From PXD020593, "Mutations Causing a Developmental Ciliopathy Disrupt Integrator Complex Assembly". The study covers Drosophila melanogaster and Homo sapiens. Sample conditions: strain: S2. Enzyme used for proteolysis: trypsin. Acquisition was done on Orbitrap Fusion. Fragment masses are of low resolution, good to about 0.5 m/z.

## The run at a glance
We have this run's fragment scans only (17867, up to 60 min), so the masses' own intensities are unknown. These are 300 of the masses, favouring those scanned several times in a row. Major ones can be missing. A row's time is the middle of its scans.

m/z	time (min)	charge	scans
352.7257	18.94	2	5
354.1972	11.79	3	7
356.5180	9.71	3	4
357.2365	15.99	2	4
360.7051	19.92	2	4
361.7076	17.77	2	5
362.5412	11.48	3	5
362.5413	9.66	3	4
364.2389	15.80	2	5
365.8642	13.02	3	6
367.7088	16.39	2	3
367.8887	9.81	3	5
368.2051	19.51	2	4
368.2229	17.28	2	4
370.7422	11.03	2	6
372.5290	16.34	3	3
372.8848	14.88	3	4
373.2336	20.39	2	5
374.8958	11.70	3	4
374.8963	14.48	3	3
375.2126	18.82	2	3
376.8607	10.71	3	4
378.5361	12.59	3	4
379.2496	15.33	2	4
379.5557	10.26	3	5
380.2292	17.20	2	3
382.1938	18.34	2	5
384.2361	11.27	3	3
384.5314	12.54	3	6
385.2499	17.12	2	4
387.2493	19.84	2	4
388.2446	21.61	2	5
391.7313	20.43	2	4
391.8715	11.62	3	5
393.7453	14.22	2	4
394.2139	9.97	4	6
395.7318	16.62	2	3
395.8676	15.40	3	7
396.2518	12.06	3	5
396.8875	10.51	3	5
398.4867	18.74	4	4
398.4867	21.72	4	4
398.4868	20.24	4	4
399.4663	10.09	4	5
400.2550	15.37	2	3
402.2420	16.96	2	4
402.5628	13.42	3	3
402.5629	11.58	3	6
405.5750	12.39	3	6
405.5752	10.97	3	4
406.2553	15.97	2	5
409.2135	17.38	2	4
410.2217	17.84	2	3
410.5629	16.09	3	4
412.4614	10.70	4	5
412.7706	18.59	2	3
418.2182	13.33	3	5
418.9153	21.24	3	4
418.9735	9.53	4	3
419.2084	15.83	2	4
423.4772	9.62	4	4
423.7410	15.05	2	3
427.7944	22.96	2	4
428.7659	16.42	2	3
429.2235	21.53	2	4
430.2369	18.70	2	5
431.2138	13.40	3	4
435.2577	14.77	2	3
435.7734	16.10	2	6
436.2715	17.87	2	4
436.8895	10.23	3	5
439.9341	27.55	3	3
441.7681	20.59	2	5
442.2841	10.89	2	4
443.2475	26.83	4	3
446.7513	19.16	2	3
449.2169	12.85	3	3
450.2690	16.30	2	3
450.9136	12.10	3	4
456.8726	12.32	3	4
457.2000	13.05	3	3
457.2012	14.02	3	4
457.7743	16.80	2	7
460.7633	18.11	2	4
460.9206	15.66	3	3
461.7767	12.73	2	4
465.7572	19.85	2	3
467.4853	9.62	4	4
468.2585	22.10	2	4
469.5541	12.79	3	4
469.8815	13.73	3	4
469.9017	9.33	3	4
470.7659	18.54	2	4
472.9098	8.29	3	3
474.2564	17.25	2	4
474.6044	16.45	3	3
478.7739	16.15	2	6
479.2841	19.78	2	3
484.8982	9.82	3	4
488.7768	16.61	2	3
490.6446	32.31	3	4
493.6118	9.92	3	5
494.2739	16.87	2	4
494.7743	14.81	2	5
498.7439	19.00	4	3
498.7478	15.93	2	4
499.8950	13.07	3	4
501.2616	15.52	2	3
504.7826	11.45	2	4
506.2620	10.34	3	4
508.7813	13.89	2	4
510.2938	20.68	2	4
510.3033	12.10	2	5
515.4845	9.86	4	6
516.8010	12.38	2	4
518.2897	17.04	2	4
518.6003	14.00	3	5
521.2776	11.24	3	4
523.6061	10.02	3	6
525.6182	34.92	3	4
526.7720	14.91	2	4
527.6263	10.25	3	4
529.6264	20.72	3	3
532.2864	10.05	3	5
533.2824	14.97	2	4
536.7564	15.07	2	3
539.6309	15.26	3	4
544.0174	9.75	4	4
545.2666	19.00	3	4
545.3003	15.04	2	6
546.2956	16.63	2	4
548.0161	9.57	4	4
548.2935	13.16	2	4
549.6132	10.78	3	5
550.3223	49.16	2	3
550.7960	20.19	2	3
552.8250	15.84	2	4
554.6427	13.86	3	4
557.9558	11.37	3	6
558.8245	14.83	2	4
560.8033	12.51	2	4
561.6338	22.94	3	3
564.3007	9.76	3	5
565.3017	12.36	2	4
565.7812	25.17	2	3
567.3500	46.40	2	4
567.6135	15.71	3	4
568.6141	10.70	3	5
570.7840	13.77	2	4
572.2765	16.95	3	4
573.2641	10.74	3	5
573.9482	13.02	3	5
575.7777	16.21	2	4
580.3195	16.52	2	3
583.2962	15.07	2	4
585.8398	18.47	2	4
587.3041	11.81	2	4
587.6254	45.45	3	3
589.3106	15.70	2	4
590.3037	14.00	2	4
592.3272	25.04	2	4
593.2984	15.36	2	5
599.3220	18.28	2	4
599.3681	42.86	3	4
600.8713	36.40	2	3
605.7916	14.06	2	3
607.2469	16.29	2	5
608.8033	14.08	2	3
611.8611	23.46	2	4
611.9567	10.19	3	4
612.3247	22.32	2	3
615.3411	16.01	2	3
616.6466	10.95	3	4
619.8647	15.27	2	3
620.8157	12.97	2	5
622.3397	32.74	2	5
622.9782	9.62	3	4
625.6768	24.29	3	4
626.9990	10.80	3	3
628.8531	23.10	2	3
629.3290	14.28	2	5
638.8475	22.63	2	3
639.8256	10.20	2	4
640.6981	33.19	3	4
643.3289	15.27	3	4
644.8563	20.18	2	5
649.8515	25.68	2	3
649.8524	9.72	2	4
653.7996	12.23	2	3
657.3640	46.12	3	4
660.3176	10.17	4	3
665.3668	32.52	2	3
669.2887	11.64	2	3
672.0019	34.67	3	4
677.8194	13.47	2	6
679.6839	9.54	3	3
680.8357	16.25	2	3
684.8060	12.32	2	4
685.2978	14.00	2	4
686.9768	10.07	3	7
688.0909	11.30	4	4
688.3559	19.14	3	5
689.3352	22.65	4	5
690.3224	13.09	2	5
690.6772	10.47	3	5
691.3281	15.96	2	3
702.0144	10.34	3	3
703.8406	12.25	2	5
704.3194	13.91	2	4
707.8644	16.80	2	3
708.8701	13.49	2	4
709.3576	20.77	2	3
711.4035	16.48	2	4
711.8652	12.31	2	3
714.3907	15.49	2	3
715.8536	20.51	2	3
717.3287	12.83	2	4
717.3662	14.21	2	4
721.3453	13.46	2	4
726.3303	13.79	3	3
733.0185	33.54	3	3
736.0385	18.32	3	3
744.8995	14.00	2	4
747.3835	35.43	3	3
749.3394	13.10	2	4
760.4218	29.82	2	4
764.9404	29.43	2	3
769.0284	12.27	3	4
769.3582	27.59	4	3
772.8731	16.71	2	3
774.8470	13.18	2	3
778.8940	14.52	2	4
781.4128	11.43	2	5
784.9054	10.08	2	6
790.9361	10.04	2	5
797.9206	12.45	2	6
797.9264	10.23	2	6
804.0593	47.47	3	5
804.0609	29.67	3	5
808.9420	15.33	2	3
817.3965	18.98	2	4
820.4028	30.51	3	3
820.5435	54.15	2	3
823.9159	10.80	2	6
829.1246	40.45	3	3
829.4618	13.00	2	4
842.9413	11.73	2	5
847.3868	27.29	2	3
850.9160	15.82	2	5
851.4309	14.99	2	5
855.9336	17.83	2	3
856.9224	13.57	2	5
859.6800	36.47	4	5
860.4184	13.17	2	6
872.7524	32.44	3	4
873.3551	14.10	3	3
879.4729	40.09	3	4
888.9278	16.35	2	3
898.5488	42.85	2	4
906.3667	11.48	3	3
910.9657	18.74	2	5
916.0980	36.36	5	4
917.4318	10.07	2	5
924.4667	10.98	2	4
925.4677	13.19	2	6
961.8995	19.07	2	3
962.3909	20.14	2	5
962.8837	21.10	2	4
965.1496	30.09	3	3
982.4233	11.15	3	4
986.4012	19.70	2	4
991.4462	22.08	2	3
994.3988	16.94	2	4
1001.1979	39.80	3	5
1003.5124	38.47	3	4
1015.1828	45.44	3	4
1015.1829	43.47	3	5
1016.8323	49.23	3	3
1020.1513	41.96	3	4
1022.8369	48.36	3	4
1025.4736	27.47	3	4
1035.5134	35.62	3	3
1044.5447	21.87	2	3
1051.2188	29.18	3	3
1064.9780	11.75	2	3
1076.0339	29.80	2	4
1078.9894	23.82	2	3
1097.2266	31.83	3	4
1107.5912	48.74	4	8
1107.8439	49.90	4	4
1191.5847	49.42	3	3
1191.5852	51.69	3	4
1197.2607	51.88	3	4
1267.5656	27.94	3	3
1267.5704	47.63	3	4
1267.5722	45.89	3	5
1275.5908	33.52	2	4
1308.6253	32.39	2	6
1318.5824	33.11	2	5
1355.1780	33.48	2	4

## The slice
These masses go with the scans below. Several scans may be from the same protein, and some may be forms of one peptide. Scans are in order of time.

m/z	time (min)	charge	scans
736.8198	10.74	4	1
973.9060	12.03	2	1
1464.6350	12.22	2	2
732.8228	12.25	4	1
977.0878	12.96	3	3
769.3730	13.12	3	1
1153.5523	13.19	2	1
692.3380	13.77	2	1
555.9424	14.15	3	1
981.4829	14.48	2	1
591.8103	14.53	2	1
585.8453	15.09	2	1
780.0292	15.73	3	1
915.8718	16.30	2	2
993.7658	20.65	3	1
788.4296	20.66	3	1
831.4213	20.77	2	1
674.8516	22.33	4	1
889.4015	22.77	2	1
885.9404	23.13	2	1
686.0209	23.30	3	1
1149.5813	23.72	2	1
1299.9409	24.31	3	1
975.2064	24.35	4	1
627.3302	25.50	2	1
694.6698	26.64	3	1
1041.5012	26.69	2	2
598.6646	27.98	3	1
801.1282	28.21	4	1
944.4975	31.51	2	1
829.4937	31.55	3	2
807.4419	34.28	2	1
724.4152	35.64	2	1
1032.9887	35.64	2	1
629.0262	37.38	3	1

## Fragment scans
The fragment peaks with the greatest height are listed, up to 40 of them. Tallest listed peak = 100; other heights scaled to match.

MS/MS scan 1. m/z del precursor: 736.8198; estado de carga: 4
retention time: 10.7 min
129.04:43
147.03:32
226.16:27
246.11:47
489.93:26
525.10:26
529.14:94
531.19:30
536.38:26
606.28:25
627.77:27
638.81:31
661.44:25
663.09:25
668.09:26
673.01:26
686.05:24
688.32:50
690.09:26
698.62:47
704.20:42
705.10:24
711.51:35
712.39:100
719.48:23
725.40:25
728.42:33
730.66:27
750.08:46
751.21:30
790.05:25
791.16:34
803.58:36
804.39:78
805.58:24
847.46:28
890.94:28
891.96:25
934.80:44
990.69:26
Putative peptide: SSNNSSPQM(ox)QSSSPSPASSNHANDPADVK 90%
Fragment assignments: y1-H2O+ (129.04); y1+ (147.03); y2+ (246.11); b5+ (489.93); y5+ (529.14); y16+++ (536.38); y12++ (627.77); y23+++ (790.05); y16++ (803.58); y17++ (847.46); y18++ (890.94); y19++ (934.80)

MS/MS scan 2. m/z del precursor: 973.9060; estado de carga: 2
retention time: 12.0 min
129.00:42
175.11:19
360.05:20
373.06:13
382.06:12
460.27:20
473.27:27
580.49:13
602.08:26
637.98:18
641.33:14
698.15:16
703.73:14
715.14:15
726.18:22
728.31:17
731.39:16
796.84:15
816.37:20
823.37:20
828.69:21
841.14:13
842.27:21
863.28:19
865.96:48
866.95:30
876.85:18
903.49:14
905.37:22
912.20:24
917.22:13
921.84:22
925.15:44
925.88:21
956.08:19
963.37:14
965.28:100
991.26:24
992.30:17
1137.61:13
Putative peptide: SEKDEHDDEMEELGQR 99%
Fragment assignments: y1+ (175.11); y3+ (360.05); b4+ (460.27); y4+ (473.27); y5+ (602.08); a6+ (698.15); b6+ (726.18); y6+ (731.39); b7+ (841.14); y14++ (865.96); b8+ (956.08); y8+ (991.26); y8+ isotope (992.30)

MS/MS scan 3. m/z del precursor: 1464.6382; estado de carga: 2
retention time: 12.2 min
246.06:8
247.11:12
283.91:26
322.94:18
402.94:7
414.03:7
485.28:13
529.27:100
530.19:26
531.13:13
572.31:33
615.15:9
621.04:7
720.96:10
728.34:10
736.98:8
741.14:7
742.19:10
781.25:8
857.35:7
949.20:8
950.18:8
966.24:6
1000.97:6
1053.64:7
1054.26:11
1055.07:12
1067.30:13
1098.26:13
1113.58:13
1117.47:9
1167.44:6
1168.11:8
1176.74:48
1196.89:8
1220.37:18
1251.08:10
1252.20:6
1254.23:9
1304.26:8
Putative peptide: SSNNSSPQMQSSSPSPASSNHANDPADVK 90%
Fragment assignments: y2+ (246.06); b4+ (402.94); y4-H2O+ (414.03); y5+ (529.27); y5+ isotope (530.19); y7-NH3+ (741.14); y9-NH3+ (949.20); y9+ (966.24); y21-H2O++ (1055.07); y11+ (1167.44); y23++ (1176.74); y24++ (1220.37); y12+ (1254.23); b13-H2O+ (1304.26)

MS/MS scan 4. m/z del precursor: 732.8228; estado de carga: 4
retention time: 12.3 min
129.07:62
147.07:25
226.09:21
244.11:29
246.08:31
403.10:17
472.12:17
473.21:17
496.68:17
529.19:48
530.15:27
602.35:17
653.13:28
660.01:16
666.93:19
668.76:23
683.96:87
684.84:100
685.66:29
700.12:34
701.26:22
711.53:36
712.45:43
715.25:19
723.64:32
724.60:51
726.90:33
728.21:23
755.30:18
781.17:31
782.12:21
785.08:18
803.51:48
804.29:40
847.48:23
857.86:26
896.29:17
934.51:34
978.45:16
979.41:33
Same neutral mass as scan 3, in a different charge state and at about the same time. Shared peaks include scan 3's b4+, y2+ and y5+.
Putative peptide: SSNNSSPQMQSSSPSPASSNHANDPADVK 90%
Fragment assignments: y1-H2O+ (129.07); y1+ (147.07); y2+ (246.08); b4+ (403.10); b5-H2O+ (472.12); y5+ (529.19); y14++ (711.53); p-H2O++++ (728.21); y15++ (755.30); y16++ (803.51); y17++ (847.48); y19++ (934.51)

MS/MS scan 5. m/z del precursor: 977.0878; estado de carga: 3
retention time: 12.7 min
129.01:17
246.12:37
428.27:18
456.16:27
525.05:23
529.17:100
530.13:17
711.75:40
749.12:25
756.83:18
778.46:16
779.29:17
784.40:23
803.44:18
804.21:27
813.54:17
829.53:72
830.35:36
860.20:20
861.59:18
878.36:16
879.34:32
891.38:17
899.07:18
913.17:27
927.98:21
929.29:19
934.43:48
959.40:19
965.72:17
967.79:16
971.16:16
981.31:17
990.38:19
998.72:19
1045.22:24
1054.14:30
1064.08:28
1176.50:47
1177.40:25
Putative peptide: SSN(deam)NSSPQMQSSSPSPASSNHANDPADVK 40%; SSNN(deam)SSPQMQSSSPSPASSNHANDPADVK 35%
These differ only in where the modification sits.
Fragment assignments for the leading candidate: y1-H2O+ (129.01); y2+ (246.12); y5+ (529.17); y5+ isotope (530.13); y14++ (711.75); y16++ (804.21); y8+ (829.53); y8+ isotope (830.35); y18++ (891.38); b9+ or y19++ (934.43); p-H2O+++ (971.16); y20++ (998.72); y21++ (1064.08); y23++ (1176.50)

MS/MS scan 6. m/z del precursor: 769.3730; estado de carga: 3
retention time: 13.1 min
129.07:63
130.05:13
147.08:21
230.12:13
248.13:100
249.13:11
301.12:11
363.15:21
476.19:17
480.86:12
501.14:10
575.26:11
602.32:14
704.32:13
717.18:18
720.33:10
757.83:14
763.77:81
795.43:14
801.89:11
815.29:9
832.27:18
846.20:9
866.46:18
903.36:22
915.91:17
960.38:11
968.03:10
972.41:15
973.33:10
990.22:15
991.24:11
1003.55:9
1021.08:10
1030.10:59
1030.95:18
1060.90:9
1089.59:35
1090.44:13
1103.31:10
Putative peptide: KGDAETDEGSLNEKQEVLDTK 99%
Fragment assignments: y1-H2O+ (129.07); y1+ (147.08); y2-H2O+ (230.12); y2+ (248.13); b3+ (301.12); y3+ (363.15); y4+ (476.19); y8++ (480.86); b5+ (501.14); y5+ (575.26); b6+ or y10++ (602.32); y6+ (704.32); b7+ (717.18); y14++ (795.43); b15++ (801.89); y7-NH3+ (815.29); y7+ (832.27); b8+ (846.20); b16++ (866.46); b9+ or y16++ (903.36); b17++ (915.91); y8+ (960.38); y17++ (968.03); b18++ (972.41); b10+ (990.22); b10+ isotope (991.24); y18++ (1003.55); b19-H2O++ (1021.08); b19++ (1030.10); y19++ (1060.90); y9+ or y20++ (1089.59); b11+ (1103.31)

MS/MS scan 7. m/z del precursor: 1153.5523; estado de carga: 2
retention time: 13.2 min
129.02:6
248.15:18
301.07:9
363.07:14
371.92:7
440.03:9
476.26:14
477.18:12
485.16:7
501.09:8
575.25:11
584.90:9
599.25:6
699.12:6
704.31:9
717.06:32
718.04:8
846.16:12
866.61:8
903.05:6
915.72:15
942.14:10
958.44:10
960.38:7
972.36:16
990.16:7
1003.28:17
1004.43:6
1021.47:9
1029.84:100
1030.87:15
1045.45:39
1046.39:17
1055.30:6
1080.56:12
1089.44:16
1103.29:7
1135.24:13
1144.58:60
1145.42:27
Same neutral mass as scan 6, in a different charge state and at about the same time. Shared peaks include scan 6's b19++, y2+, y3+, y4+, y5+, y6+, y8+ and y18++.
Putative peptide: KGDAETDEGSLNEKQEVLDTK 99%
Fragment assignments: y1-H2O+ (129.02); y2+ (248.15); b3+ (301.07); y3+ (363.07); b4+ (371.92); y4+ (476.26); b5+ (501.09); y5+ (575.25); b7-H2O+ (699.12); y6+ (704.31); b7+ (717.06); b7+ isotope (718.04); b8+ (846.16); b9+ (903.05); y8+ (960.38); b10-H2O+ or b18++ (972.36); b10+ (990.16); y18++ (1003.28); b19++ (1029.84); b20++ or y20-H2O++ (1080.56); y9+ (1089.44); b11+ (1103.29); p-H2O++ (1144.58)

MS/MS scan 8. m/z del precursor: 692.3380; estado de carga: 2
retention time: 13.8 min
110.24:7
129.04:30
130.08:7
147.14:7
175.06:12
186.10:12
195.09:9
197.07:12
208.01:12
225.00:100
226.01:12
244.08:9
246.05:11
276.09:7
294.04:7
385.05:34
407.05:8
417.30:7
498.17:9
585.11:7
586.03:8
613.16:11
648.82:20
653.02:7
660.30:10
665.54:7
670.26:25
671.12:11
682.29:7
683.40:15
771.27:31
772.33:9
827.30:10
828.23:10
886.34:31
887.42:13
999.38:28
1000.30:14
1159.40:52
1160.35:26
Putative peptide: SHC(cam)IDTPGVIER 99%
Fragment assignments: y1+ (175.06); a2+ (197.07); b2-NH3+ (208.01); b2+ (225.00); b3+ (385.05); y3+ (417.30); b4+ or y4-H2O+ (498.17); a5+ (585.11); b5+ (613.16); y11++ (648.82); y6+ (670.26); y6+ isotope (671.12); p-H2O++ (683.40); y7+ (771.27); y7+ isotope (772.33); y8+ (886.34); y8+ isotope (887.42); y9+ (999.38); y9+ isotope (1000.30); y10+ (1159.40); y10+ isotope (1160.35)

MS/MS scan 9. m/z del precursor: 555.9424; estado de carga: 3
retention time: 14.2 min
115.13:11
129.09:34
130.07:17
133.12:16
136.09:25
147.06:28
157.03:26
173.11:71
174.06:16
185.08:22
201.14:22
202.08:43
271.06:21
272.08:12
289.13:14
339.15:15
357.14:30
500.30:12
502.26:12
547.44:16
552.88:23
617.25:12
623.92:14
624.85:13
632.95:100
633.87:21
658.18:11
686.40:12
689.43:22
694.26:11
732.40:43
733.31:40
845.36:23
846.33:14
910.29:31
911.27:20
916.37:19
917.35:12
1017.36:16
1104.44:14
Putative peptide: SNSIC(cam)STALDDKNIK 99%
Fragment assignments: y1-H2O+ (129.09); y1+ (147.06); b2-NH3+ (185.08); b2+ (202.08); b3-H2O+ (271.06); b3+ (289.13); y3-NH3+ (357.14); y9-H2O++ (500.30); y4+ (502.26); y10++ (552.88); y5+ (617.25); y11-H2O++ (623.92); y11++ (632.95); y12++ (689.43); y6+ (732.40); y7+ (845.36); y7+ isotope (846.33); y8+ (916.37); y8+ isotope (917.35); y9+ (1017.36); y10+ (1104.44)

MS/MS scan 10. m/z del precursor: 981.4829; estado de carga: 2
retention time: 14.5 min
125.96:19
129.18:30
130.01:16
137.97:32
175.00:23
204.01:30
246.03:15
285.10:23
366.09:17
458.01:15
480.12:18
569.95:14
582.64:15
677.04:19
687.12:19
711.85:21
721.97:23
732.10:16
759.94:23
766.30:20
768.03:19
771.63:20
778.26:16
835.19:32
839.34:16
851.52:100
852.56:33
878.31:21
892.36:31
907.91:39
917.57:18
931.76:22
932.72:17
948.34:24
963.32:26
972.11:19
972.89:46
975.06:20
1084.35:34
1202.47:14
Putative peptide: FHLDDHLGGTSQTIHQR 90%
Fragment assignments: y1+ (175.00); b2+ or y2-H2O+ (285.10); y15++ (839.34); b7+ (878.31); y16++ (907.91); y10+ (1084.35)

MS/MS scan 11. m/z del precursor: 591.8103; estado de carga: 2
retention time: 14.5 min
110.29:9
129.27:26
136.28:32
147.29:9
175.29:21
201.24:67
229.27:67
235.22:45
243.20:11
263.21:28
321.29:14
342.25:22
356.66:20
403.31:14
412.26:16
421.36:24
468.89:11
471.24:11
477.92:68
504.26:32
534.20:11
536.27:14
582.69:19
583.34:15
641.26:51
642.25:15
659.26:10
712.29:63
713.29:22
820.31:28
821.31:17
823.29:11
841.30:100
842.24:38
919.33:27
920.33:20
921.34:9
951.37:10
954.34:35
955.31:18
Putative peptide: DLIEAHTVER 99%
Fragment assignments: y1+ (175.29); a2+ (201.24); b2+ (229.27); y5++ (321.29); b3+ (342.25); y6++ (356.66); y3+ (403.31); y7++ (421.36); y8-H2O++ (468.89); b4+ (471.24); y8++ (477.92); y4+ (504.26); y9++ (534.20); p-H2O++ (582.69); y5+ (641.26); y5+ isotope (642.25); y6+ (712.29); y6+ isotope (713.29); y7-H2O+ (823.29); y7+ (841.30); y7+ isotope (842.24); y8+ (954.34); y8+ isotope (955.31)

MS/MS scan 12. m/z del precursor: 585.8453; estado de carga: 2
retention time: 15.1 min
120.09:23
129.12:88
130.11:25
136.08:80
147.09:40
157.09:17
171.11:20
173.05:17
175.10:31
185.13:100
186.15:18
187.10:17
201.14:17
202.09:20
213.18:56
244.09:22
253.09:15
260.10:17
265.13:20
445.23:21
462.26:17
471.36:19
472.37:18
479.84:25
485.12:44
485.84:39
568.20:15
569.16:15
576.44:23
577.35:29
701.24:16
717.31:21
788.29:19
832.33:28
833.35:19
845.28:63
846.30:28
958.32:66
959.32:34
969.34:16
Putative peptide: IVLGSQQGQLK 99%
Fragment assignments: y1-H2O+ (129.12); y1+ (147.09); a2+ (185.13); b2+ (213.18); y2+ (260.10); y4+ (445.23); y9++ (479.84); y6+ (701.24); y7+ (788.29); y8+ (845.28); y8+ isotope (846.30); y9+ (958.32); y9+ isotope (959.32)

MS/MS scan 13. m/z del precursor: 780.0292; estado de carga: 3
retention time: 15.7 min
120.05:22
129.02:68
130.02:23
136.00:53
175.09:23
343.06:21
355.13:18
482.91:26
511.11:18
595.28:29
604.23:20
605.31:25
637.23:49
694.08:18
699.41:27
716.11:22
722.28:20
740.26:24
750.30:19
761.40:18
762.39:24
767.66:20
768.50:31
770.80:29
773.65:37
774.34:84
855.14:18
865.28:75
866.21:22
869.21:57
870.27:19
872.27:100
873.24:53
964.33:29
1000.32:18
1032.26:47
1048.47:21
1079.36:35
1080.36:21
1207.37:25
Putative peptide: GTSHQSAAEYVQDVDLSSC(cam)KR 99%
Fragment assignments: Imm-Y (136.00); y1+ (175.09); b5+ (511.11); y10-H2O++ (595.28); y10++ (604.23); y5+ (637.23); b8-H2O+ or b20+++ (722.28); b8+ (740.26); y6+ (750.30); y7+ (865.28); y7+ isotope (866.21); b9+ (869.21); b9+ isotope (870.27); y8+ (964.33); b10+ (1032.26); y9+ (1079.36); y9+ isotope (1080.36); y10+ (1207.37)

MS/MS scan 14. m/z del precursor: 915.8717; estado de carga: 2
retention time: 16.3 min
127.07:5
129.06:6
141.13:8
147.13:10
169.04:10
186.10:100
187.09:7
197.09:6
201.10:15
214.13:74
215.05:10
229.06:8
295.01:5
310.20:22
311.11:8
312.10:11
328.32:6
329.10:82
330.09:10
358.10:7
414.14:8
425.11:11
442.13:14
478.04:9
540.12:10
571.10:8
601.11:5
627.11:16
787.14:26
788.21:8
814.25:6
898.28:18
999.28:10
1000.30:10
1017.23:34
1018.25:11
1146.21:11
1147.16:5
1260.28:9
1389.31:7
Putative peptide: NVDIENETEC(cam)SDDYK 99%
Fragment assignments: y1-H2O+ (129.06); y1+ (147.13); a2+ (186.10); b2-NH3+ (197.09); b2+ (214.13); y2+ (310.20); b3-NH3+ (312.10); b3+ (329.10); a4+ (414.14); y3+ or b4-NH3+ (425.11); b4+ (442.13); y4+ (540.12); b5+ (571.10); y5+ (627.11); y6+ (787.14); y6+ isotope (788.21); b7+ (814.25); b8-NH3+ or y7-H2O+ (898.28); y8-H2O+ (999.28); y8+ (1017.23); y8+ isotope (1018.25); y9+ (1146.21); y9+ isotope (1147.16); y10+ (1260.28)

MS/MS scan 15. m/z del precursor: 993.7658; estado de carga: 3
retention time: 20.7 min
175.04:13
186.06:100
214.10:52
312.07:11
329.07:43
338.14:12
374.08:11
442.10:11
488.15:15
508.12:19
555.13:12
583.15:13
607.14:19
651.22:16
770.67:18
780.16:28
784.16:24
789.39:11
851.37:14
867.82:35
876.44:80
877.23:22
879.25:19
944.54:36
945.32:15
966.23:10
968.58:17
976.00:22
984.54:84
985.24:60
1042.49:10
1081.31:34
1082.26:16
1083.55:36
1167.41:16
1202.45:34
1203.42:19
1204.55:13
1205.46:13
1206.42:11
Compared with scan 14, this peptide measures about 1148.55 Da heavier. The peaks in common include scan 14's b2+, b3+ and b4+.
Putative peptide: NVDIENETEC(cam)SDDYKSNDSLYNGGLK 99%
Fragment assignments: a2+ (186.06); b2+ (214.10); b3-NH3+ (312.07); b3+ (329.07); y4+ (374.08); b4+ (442.10); y5+ (488.15); y6+ (651.22); y8+ (851.37); y9+ (966.23); y17++ (968.58); y19++ (1083.55); y11+ (1167.41); y21++ (1205.46)

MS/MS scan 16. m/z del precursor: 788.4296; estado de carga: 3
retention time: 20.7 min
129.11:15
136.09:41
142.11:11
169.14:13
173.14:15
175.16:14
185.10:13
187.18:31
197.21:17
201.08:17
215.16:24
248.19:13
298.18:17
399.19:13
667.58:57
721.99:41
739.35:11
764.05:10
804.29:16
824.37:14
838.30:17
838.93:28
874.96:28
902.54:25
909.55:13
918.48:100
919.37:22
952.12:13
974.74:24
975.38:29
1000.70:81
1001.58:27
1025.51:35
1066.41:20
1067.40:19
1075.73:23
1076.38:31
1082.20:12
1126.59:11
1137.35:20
Putative peptide: SLYPVKPRPPQGYNEYLLTK 90%
Fragment assignments: y1-H2O+ (129.11); Imm-Y (136.09); a2+ (173.14); b2+ (201.08); y2+ (248.19); y17+++ (667.58); y18+++ (721.99); y14++ (838.93); y15++ (902.54); y16++ (952.12); y17++ (1000.70); y8-H2O+ (1025.51); y18++ (1082.20)

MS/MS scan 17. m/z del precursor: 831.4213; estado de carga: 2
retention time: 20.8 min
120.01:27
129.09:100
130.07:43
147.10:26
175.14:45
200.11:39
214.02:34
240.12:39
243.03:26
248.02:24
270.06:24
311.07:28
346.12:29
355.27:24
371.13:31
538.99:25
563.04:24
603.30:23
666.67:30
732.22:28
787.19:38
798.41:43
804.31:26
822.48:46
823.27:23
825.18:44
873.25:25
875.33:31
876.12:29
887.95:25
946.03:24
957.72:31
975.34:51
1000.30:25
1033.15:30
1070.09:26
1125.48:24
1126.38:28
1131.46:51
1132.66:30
Putative peptide: EKLC(cam)MNVEQEIIR 95%
Fragment assignments: y1+ (175.14); b2-H2O+ (240.12); y2-H2O+ (270.06); b3+ (371.13); y6+ (787.19); p-H2O++ (822.48); b7+ (875.33); y8+ (1000.30); y9+ (1131.46)

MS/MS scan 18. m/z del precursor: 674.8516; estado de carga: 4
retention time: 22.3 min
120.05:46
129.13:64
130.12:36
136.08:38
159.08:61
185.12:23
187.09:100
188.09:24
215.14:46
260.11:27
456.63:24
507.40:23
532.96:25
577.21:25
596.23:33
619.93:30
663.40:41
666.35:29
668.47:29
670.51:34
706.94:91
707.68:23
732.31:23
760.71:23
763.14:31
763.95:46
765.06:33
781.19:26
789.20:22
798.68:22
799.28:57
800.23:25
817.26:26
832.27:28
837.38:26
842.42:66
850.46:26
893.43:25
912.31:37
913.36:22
Putative peptide: LEREPSSLTSALSSSDAQQIAHQLK 99%
Fragment assignments: a2+ (215.14); y2+ (260.11); b8++ (456.63); b9++ (507.40); y15+++ (532.96); y5+ (596.23); y11++ (619.93); y12++ (663.40); p-H2O++++ (670.51); y13++ (706.94); y14++ (763.14); y15++ (798.68); b7+ (799.28); b7+ isotope (800.23); y7+ (837.38); y16++ (842.42); y17++ (893.43); b8+ (912.31); b8+ isotope (913.36)

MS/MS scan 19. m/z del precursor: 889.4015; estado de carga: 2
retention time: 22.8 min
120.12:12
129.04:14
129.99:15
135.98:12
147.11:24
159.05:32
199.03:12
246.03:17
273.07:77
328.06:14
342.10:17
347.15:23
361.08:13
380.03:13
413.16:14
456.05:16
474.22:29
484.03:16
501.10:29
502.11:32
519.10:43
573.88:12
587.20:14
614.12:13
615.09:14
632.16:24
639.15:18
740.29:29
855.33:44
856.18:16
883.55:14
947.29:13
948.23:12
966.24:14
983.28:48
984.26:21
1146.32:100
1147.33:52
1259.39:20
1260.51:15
Putative peptide: TGNMDIYQDTYESIK 99%
Fragment assignments: y1-H2O+ (129.04); y1-NH3+ (129.99); Imm-Y (135.98); y1+ (147.11); b2+ (159.05); b3+ (273.07); y3+ (347.15); b5-H2O+ (501.10); b5-NH3+ (502.11); b5+ (519.10); y9++ (573.88); b6-H2O+ (614.12); b6-NH3+ (615.09); b6+ (632.16); y5+ (639.15); y6+ (740.29); y7+ (855.33); y7+ isotope (856.18); y8+ (983.28); y8+ isotope (984.26); y9+ (1146.32); y9+ isotope (1147.33); y10+ (1259.39); y10+ isotope (1260.51)

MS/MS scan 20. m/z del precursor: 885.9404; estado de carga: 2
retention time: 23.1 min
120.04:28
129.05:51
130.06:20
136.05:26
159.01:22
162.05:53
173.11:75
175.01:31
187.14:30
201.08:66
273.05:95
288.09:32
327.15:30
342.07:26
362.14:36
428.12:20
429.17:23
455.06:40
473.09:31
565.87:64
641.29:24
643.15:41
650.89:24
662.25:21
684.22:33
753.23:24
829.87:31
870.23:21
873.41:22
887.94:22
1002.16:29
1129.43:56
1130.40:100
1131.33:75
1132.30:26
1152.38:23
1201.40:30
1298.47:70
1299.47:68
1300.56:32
Putative peptide: SISGQPAPYSVC(cam)TYLK 90%
Fragment assignments: y1-H2O+ (129.05); Imm-Y (136.05); a2+ (173.11); b2+ (201.08); b3+ (288.09); b5-H2O+ (455.06); b5+ (473.09); y9++ (565.87); b7+ (641.29); y5+ (684.22); y7+ (870.23); a9+ (873.41); y9+ (1130.40); y9+ isotope (1131.33); y10+ (1201.40); y11+ (1298.47); y11+ isotope (1299.47)

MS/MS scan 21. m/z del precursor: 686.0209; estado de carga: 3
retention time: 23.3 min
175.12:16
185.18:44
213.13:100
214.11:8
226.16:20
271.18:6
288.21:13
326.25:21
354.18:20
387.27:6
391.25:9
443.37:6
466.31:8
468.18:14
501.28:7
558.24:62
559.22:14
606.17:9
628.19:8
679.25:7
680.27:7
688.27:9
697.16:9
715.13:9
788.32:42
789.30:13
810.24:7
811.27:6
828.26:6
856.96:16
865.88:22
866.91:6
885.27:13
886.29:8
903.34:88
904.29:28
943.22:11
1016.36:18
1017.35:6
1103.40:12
Putative peptide: IVIPQQNC(cam)SIDTEGNVLR 99%
Fragment assignments: y1+ (175.12); a2+ (185.18); b2+ (213.13); y2-NH3+ (271.18); y2+ (288.21); b3+ (326.25); y3+ (387.27); y4+ (501.28); y5+ (558.24); y5+ isotope (559.22); b6+ (679.25); y7+ (788.32); y7+ isotope (789.30); y15-H2O++ (856.96); y15++ (865.88); y8-H2O+ or b16++ (885.27); y8+ (903.34); y8+ isotope (904.29); y9+ (1016.36); y9+ isotope (1017.35); y10+ (1103.40)

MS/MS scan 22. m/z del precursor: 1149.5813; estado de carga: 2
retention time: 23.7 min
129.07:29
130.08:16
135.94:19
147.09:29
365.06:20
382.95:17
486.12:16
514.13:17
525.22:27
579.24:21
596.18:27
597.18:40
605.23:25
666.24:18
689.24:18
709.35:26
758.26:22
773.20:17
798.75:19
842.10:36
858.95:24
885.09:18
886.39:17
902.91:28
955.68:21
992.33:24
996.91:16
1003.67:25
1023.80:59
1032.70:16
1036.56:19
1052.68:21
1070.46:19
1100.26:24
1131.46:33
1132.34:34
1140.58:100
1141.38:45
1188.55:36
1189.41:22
Compared with scan 18, the neutral mass is about 398.23 Da lighter. Recurring here: scan 18's y5+ and y15++. Shifted by that mass: that scan's b8+ to 514.13 (b5+ here).
Putative peptide: EPSSLTSALSSSDAQQIAHQLK 99%
Fragment assignments: y1-H2O+ (129.07); y1+ (147.09); b4-H2O+ (382.95); a5+ (486.12); b5+ (514.13); y4+ (525.22); y5-NH3+ (579.24); y5+ (596.18); b6-H2O+ (597.18); y6+ (709.35); b8+ (773.20); y15++ (798.75); b9+ (886.39); y9+ (1036.56); p-H2O++ (1140.58)

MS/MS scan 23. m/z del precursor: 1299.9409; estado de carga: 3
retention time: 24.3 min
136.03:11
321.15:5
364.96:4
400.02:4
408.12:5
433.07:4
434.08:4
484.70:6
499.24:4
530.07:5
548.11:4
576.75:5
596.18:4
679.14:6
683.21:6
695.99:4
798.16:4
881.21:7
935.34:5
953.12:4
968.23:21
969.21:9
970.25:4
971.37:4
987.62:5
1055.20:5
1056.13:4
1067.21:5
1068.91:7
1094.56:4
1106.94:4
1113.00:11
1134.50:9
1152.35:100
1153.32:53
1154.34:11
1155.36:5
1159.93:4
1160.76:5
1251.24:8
Putative peptide: LSYSNMTSSPIPQGHQFDQEAITNVPSPSTSSTSSSK 90%
Fragment assignments: Imm-Y (136.03); y3+ (321.15); y4+ (408.12); b4-H2O+ (433.07); y10++ (484.70); b5-NH3+ (548.11); y12++ (576.75); y6+ (596.18); b6-NH3+ (679.14); y7+ (683.21); b6+ (695.99); y10+ (968.23); y10+ isotope (969.21); b9+ (971.37); y11+ (1055.20); y12-H2O+ (1134.50); y12+ (1152.35); y12+ isotope (1153.32); b21++ (1159.93)

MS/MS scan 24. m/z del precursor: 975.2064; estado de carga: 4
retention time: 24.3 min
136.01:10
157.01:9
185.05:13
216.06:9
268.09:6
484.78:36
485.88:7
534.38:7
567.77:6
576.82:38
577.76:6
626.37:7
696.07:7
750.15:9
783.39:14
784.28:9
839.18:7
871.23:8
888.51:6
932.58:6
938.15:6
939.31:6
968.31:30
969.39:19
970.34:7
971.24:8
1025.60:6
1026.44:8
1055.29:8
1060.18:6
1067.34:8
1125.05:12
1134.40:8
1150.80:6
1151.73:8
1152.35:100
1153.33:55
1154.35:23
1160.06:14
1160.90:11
Same neutral mass as scan 23, at another charge and at about the same time. Shared peaks include that scan's b6+, b9+, b21++, y10+, y10++, y11+, y12+ and y12++.
Putative peptide: LSYSNMTSSPIPQGHQFDQEAITNVPSPSTSSTSSSK 90%
Fragment assignments: Imm-Y (136.01); y2-H2O+ (216.06); y10++ (484.78); y12++ (576.82); y13++ (626.37); b6+ (696.07); y9+ (871.23); y10+ (968.31); y10+ isotope (969.39); b9+ (971.24); y11+ (1055.29); y12-H2O+ (1134.40); b21-H2O++ (1150.80); y12+ (1152.35); y12+ isotope (1153.33); b21++ (1160.06)

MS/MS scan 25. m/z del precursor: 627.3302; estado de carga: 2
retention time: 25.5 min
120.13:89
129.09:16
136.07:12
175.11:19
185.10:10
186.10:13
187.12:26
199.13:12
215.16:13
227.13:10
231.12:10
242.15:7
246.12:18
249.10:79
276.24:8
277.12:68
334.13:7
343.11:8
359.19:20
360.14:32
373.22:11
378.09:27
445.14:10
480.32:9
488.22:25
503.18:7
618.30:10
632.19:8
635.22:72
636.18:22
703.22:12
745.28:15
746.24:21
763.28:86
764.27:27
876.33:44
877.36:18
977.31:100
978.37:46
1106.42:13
Putative peptide: FETLQFEIAR 99%
Fragment assignments: y1+ (175.11); y2+ (246.12); a2+ (249.10); b2+ (277.12); y3+ (359.19); b3-H2O+ (360.14); y6-H2O++ (373.22); b3+ (378.09); y8-H2O++ (480.32); y4+ (488.22); y5+ (635.22); y5+ isotope (636.18); y6-H2O+ (745.28); y6-NH3+ (746.24); y6+ (763.28); y6+ isotope (764.27); y7+ (876.33); y8+ (977.31); y8+ isotope (978.37); y9+ (1106.42)

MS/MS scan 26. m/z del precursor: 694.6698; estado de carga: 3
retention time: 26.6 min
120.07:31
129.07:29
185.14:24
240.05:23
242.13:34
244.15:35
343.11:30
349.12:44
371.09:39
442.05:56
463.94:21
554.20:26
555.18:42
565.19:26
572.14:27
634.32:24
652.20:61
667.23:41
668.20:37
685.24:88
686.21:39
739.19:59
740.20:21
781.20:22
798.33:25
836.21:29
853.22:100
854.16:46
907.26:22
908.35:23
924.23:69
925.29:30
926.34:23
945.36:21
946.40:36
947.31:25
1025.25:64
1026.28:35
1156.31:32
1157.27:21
Putative peptide: QQMALLIQMTANSSTDSSR 99%
Fragment assignments: b2++ (129.07); b2-NH3+ (240.05); y3+ (349.12); b4-NH3+ (442.05); y4+ (463.94); b5-H2O+ (554.20); b5-NH3+ (555.18); y5+ (565.19); b5+ (572.14); y6+ (652.20); b6-H2O+ (667.23); b6+ (685.24); b6+ isotope (686.21); y7+ (739.19); y7+ isotope (740.20); b7+ (798.33); y8-NH3+ (836.21); y8+ (853.22); y8+ isotope (854.16); y9-NH3+ (907.26); b8-H2O+ (908.35); y9+ (924.23); y9+ isotope (925.29); b18-H2O++ (945.36); y10+ (1025.25); y10+ isotope (1026.28); y11+ (1156.31); y11+ isotope (1157.27)

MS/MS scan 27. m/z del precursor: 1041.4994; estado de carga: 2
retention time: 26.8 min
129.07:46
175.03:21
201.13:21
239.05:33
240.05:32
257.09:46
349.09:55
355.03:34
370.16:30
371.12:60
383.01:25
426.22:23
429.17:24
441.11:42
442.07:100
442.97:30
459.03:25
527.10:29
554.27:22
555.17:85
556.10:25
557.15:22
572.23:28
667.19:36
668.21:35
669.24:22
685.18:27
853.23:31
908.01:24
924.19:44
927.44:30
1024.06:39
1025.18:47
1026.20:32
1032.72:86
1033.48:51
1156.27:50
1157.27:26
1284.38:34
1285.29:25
Same neutral mass as scan 26, at another charge and at about the same time. Recurring here: scan 26's b5+, b6+, y3+, y8+, y9+, y10+ and y11+.
Putative peptide: QQMALLIQMTANSSTDSSR 99%
Fragment assignments: y1+ (175.03); b2-H2O+ (239.05); b2+ (257.09); y3+ (349.09); b3-NH3+ (371.12); b4-H2O+ (441.11); b4-NH3+ (442.07); b4-NH3+ isotope (442.97); b4+ (459.03); b5-H2O+ (554.27); b5-NH3+ (555.17); b5-NH3+ isotope (556.10); b5+ (572.23); b6-H2O+ (667.19); b6+ (685.18); y8+ (853.23); y9+ (924.19); y10+ (1025.18); y10+ isotope (1026.20); p-H2O++ (1032.72); y11+ (1156.27); y11+ isotope (1157.27); y12+ (1284.38); y12+ isotope (1285.29)

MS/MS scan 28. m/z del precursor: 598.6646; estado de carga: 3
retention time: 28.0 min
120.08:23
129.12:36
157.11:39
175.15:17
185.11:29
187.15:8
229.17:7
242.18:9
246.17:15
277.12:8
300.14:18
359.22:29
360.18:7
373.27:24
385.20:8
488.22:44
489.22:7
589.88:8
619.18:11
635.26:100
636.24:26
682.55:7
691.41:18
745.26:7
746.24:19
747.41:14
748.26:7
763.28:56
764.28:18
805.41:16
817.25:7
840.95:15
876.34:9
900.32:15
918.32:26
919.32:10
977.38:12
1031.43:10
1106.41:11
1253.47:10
Compared with scan 25, this peptide measures about 540.33 Da heavier. Shared peaks include scan 25's y2+, y3+, y4+, y5+, y6+, y7+, y8+ and y9+. Shifted by that mass: scan 25's b2+ to 817.25 (b7+ here), b3+ to 918.32 (b8+ here).
Putative peptide: LADIKFETLQFEIAR 99%
Fragment assignments: Imm-F (120.08); a2+ (157.11); y1+ (175.15); b2+ (185.11); y2-NH3+ (229.17); y2+ (246.17); b3+ (300.14); y3+ (359.22); y3+ isotope (360.18); a4+ (385.20); y4+ (488.22); y5+ (635.26); y5+ isotope (636.24); y11-H2O++ (682.55); y11++ (691.41); y6-H2O+ (745.26); y6-NH3+ (746.24); y6+ (763.28); y6+ isotope (764.28); y13++ (805.41); b7+ (817.25); y14++ (840.95); y7+ (876.34); b8-H2O+ (900.32); b8+ (918.32); b8+ isotope (919.32); y8+ (977.38); b9+ (1031.43); y9+ (1106.41); y10+ (1253.47)

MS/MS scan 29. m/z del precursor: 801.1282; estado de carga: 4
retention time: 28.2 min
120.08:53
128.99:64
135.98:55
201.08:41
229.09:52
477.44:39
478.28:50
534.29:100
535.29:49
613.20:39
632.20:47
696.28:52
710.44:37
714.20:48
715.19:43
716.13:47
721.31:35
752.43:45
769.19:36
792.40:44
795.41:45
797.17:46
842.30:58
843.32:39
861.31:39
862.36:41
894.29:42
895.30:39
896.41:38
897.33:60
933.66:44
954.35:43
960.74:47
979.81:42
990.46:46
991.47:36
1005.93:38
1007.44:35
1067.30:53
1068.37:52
Putative peptide: GMHDRVEELITEQC(cam)LADTLYLTEHDGR 90%
Fragment assignments: Imm-Y (135.98); b9++ (534.29); y5+ (613.20); b6+ (696.28); y6+ (714.20); y13++ (752.43); b8+ (954.35); y16++ (960.74); y8+ (990.46); y8+ isotope (991.47)

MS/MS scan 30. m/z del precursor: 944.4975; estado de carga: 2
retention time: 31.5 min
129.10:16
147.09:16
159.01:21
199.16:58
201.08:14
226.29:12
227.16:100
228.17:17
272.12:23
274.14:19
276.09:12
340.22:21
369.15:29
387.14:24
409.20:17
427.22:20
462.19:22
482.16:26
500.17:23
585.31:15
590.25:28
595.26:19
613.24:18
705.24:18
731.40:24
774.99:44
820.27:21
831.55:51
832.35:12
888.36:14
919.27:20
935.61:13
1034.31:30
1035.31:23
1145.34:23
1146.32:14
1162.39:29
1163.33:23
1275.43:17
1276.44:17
Putative peptide: LLLSWLQDVDDKWEK 99%
Fragment assignments: y1-H2O+ (129.10); y1+ (147.09); Imm-W (159.01); a2+ (199.16); b2+ (227.16); y2+ (276.09); b3+ (340.22); b4-H2O+ (409.20); b4+ (427.22); y3+ (462.19); a5+ (585.31); y4+ (590.25); b5-H2O+ (595.26); b5+ (613.24); y5+ (705.24); y11++ (731.40); y12++ (774.99); y6+ (820.27); y13++ (831.55); y14++ (888.36); y7+ (919.27); p-H2O++ (935.61); y8+ (1034.31); y8+ isotope (1035.31); y9-NH3+ (1145.34); y9-NH3+ isotope (1146.32); y9+ (1162.39); y9+ isotope (1163.33); y10+ (1275.43)

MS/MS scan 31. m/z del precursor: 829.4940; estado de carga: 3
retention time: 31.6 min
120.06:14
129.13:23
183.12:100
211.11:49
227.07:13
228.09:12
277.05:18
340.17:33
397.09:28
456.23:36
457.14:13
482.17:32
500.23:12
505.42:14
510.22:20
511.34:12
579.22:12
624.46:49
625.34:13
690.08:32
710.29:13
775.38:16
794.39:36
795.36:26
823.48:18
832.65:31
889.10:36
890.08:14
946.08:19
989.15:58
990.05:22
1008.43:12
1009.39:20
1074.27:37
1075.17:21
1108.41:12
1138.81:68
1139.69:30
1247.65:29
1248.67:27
Putative peptide: unidentified

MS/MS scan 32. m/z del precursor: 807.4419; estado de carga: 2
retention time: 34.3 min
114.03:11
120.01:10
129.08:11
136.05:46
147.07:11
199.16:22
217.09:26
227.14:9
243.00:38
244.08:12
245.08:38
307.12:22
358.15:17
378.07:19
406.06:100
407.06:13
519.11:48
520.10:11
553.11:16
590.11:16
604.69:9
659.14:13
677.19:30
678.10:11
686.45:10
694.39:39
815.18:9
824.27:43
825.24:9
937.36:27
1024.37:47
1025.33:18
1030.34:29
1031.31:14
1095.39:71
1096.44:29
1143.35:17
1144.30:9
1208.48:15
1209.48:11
Putative peptide: LLPFITNYVFVC(cam)K 99%
Fragment assignments: Imm-F (120.01); Imm-Y (136.05); y1+ (147.07); a2+ (199.16); b2+ (227.14); y2+ (307.12); y3+ (406.06); y3+ isotope (407.06); y4+ (553.11); y11++ (694.39); y6+ (815.18); y8+ (1030.34); y8+ isotope (1031.31); y9+ (1143.35); y9+ isotope (1144.30); b10+ (1208.48); b10+ isotope (1209.48)

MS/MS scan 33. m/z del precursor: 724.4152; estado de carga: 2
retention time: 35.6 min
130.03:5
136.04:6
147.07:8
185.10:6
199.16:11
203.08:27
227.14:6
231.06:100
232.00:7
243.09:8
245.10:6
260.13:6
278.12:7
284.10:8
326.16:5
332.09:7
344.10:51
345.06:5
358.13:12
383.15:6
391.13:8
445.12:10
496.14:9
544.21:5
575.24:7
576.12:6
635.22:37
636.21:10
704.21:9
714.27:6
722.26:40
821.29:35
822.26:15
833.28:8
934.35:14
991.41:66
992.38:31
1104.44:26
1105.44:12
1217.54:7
Putative peptide: TELLGLVSPFLMK 99%
Fragment assignments: y1-NH3+ (130.03); y1+ (147.07); a2+ (203.08); b2+ (231.06); y2-H2O+ (260.13); y2+ (278.12); b3-H2O+ (326.16); b3+ (344.10); y3+ (391.13); b5-H2O+ or y9++ (496.14); y5+ (635.22); y5+ isotope (636.21); y6-H2O+ (704.21); y6+ (722.26); y7+ (821.29); y7+ isotope (822.26); y8+ (934.35); y9+ (991.41); y9+ isotope (992.38); y10+ (1104.44); y10+ isotope (1105.44); y11+ (1217.54)

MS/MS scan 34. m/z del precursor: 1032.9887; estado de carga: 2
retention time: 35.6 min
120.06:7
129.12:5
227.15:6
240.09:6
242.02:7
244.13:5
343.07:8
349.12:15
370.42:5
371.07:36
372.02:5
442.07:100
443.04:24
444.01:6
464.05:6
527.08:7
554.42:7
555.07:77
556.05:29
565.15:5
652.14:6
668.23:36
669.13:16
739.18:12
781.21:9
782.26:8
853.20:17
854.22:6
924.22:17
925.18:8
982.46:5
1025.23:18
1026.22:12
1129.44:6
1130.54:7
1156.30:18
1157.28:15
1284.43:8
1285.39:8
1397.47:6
Compared with scan 27, this peptide measures about 17.02 Da lighter. The peaks in common include scan 27's y3+, y8+, y9+, y10+, y11+ and y12+. Moved by the same mass: scan 27's b2+ to 240.09, b4+ to 442.07, b5+ to 555.07, b6+ to 668.23.
Putative peptide: (pyro)-QQMALLIQMTANSSTDSSR 99%
Fragment assignments: b2+ (240.09); y2-H2O+ (244.13); a3+ (343.07); y3+ (349.12); b3+ (371.07); b3+ isotope (372.02); b4+ (442.07); b4+ isotope (443.04); y4+ (464.05); a5+ (527.08); b5+ (555.07); b5+ isotope (556.05); y5+ (565.15); y6+ (652.14); b6+ (668.23); b6+ isotope (669.13); y7+ (739.18); b7+ (781.21); y8+ (853.20); y8+ isotope (854.22); y9+ (924.22); y9+ isotope (925.18); y10+ (1025.23); y10+ isotope (1026.22); y11+ (1156.30); y11+ isotope (1157.28); y12+ (1284.43); y12+ isotope (1285.39); y13+ (1397.47)

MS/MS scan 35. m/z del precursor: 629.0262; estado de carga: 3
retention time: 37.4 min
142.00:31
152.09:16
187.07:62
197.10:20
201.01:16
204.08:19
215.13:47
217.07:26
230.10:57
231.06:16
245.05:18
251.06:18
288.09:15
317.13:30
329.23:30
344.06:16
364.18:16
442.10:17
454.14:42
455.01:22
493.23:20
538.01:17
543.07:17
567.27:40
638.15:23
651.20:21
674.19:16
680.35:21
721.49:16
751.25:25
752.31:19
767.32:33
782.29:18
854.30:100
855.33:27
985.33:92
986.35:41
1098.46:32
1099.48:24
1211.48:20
Putative peptide: LTTQVMLIMSSILHLGK 99%
Fragment assignments: a2+ (187.07); y2+ (204.08); b2+ (215.13); a3+ (288.09); y3+ (317.13); y9+++ (329.23); y4+ (454.14); y9++ (493.23); b5+ (543.07); y5+ (567.27); b12-H2O++ or b12-NH3++ (651.20); b6+ (674.19); y6+ (680.35); y13++ (721.49); y7+ (767.32); y8+ (854.30); y8+ isotope (855.33); y9+ (985.33); y9+ isotope (986.35); y10+ (1098.46); y10+ isotope (1099.48); y11+ (1211.48)

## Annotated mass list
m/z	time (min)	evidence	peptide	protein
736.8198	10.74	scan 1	SSNNSSPQM(ox)QSSSPSPASSNHANDPADVK	Ankrd11
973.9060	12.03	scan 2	SEKDEHDDEMEELGQR	prod
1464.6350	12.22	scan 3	SSNNSSPQMQSSSPSPASSNHANDPADVK	Ankrd11
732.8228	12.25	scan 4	SSNNSSPQMQSSSPSPASSNHANDPADVK	Ankrd11
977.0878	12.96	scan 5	SSN(deam)NSSPQMQSSSPSPASSNHANDPADVK (only a guess)	Ankrd11, if the peptide is right
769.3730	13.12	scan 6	KGDAETDEGSLNEKQEVLDTK	Ankrd11
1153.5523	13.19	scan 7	KGDAETDEGSLNEKQEVLDTK	Ankrd11
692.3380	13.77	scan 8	SHC(cam)IDTPGVIER	Sin3A
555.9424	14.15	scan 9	SNSIC(cam)STALDDKNIK	Ankrd11
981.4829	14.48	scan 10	FHLDDHLGGTSQTIHQR	Sin3A
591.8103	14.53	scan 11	DLIEAHTVER	Ankrd11
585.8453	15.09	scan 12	IVLGSQQGQLK	SD06427p (Q960D6)
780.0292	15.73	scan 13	GTSHQSAAEYVQDVDLSSC(cam)KR	Sin3A
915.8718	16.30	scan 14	NVDIENETEC(cam)SDDYK	Ankrd11
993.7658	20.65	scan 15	NVDIENETEC(cam)SDDYKSNDSLYNGGLK	Ankrd11
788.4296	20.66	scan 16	SLYPVKPRPPQGYNEYLLTK	Ankrd11
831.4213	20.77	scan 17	EKLC(cam)MNVEQEIIR	Ankrd11
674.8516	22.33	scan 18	LEREPSSLTSALSSSDAQQIAHQLK	prod
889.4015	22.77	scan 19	TGNMDIYQDTYESIK	holn1
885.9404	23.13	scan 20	SISGQPAPYSVC(cam)TYLK	Ankrd11
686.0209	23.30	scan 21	IVIPQQNC(cam)SIDTEGNVLR	Ankrd11
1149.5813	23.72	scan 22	EPSSLTSALSSSDAQQIAHQLK	prod
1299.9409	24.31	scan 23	LSYSNMTSSPIPQGHQFDQEAITNVPSPSTSSTSSSK	Ankrd11
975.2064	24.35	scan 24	LSYSNMTSSPIPQGHQFDQEAITNVPSPSTSSTSSSK	Ankrd11
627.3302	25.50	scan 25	FETLQFEIAR	prod
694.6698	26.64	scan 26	QQMALLIQMTANSSTDSSR	Ankrd11
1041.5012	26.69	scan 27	QQMALLIQMTANSSTDSSR	Ankrd11
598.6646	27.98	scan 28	LADIKFETLQFEIAR	prod
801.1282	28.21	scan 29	GMHDRVEELITEQC(cam)LADTLYLTEHDGR	ash2
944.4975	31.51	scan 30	LLLSWLQDVDDKWEK	Ankrd11
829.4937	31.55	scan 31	unlabelled	-
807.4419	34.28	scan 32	LLPFITNYVFVC(cam)K	ash2
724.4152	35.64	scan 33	TELLGLVSPFLMK	Sin3A
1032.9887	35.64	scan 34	(pyro)-QQMALLIQMTANSSTDSSR	Ankrd11
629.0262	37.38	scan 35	LTTQVMLIMSSILHLGK	betaCOP

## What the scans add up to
- Scans 1, 3, 4, 6, 7, 9, 11, 14, 15, 16, 17, 20, 21, 23, 24, 26, 27, 30 and 34: 13 peptides of LD07457p (Ankrd11, Q8T0E7). These scans cover residues 30-48, 58-78, 179-204, 210-227, 268-282, 307-372, 439-458, 495-517, 525-540 and 567-581 of its 640 residues. Scan 5 may belong here too.
- Scans 2, 18, 22, 25 and 28: 5 peptides of Regulatory protein zeste (prod, Q7JNE1). These scans cover residues 124-139, 291-315 and 317-331 of its 346 residues.
- Scans 8, 10, 13 and 33: 4 peptides of Paired amphipathic helix protein Sin3a (Sin3A, A0A0B4K765). These scans cover residues 305-316, 956-968, 1015-1035 and 1138-1154 of its 2066 residues.
- Scans 29 and 32: 2 peptides of Set1/Ash2 histone methyltransferase complex subunit ASH2 (ash2, Q94545). These scans cover residues 73-85 and 522-548 of its 556 residues.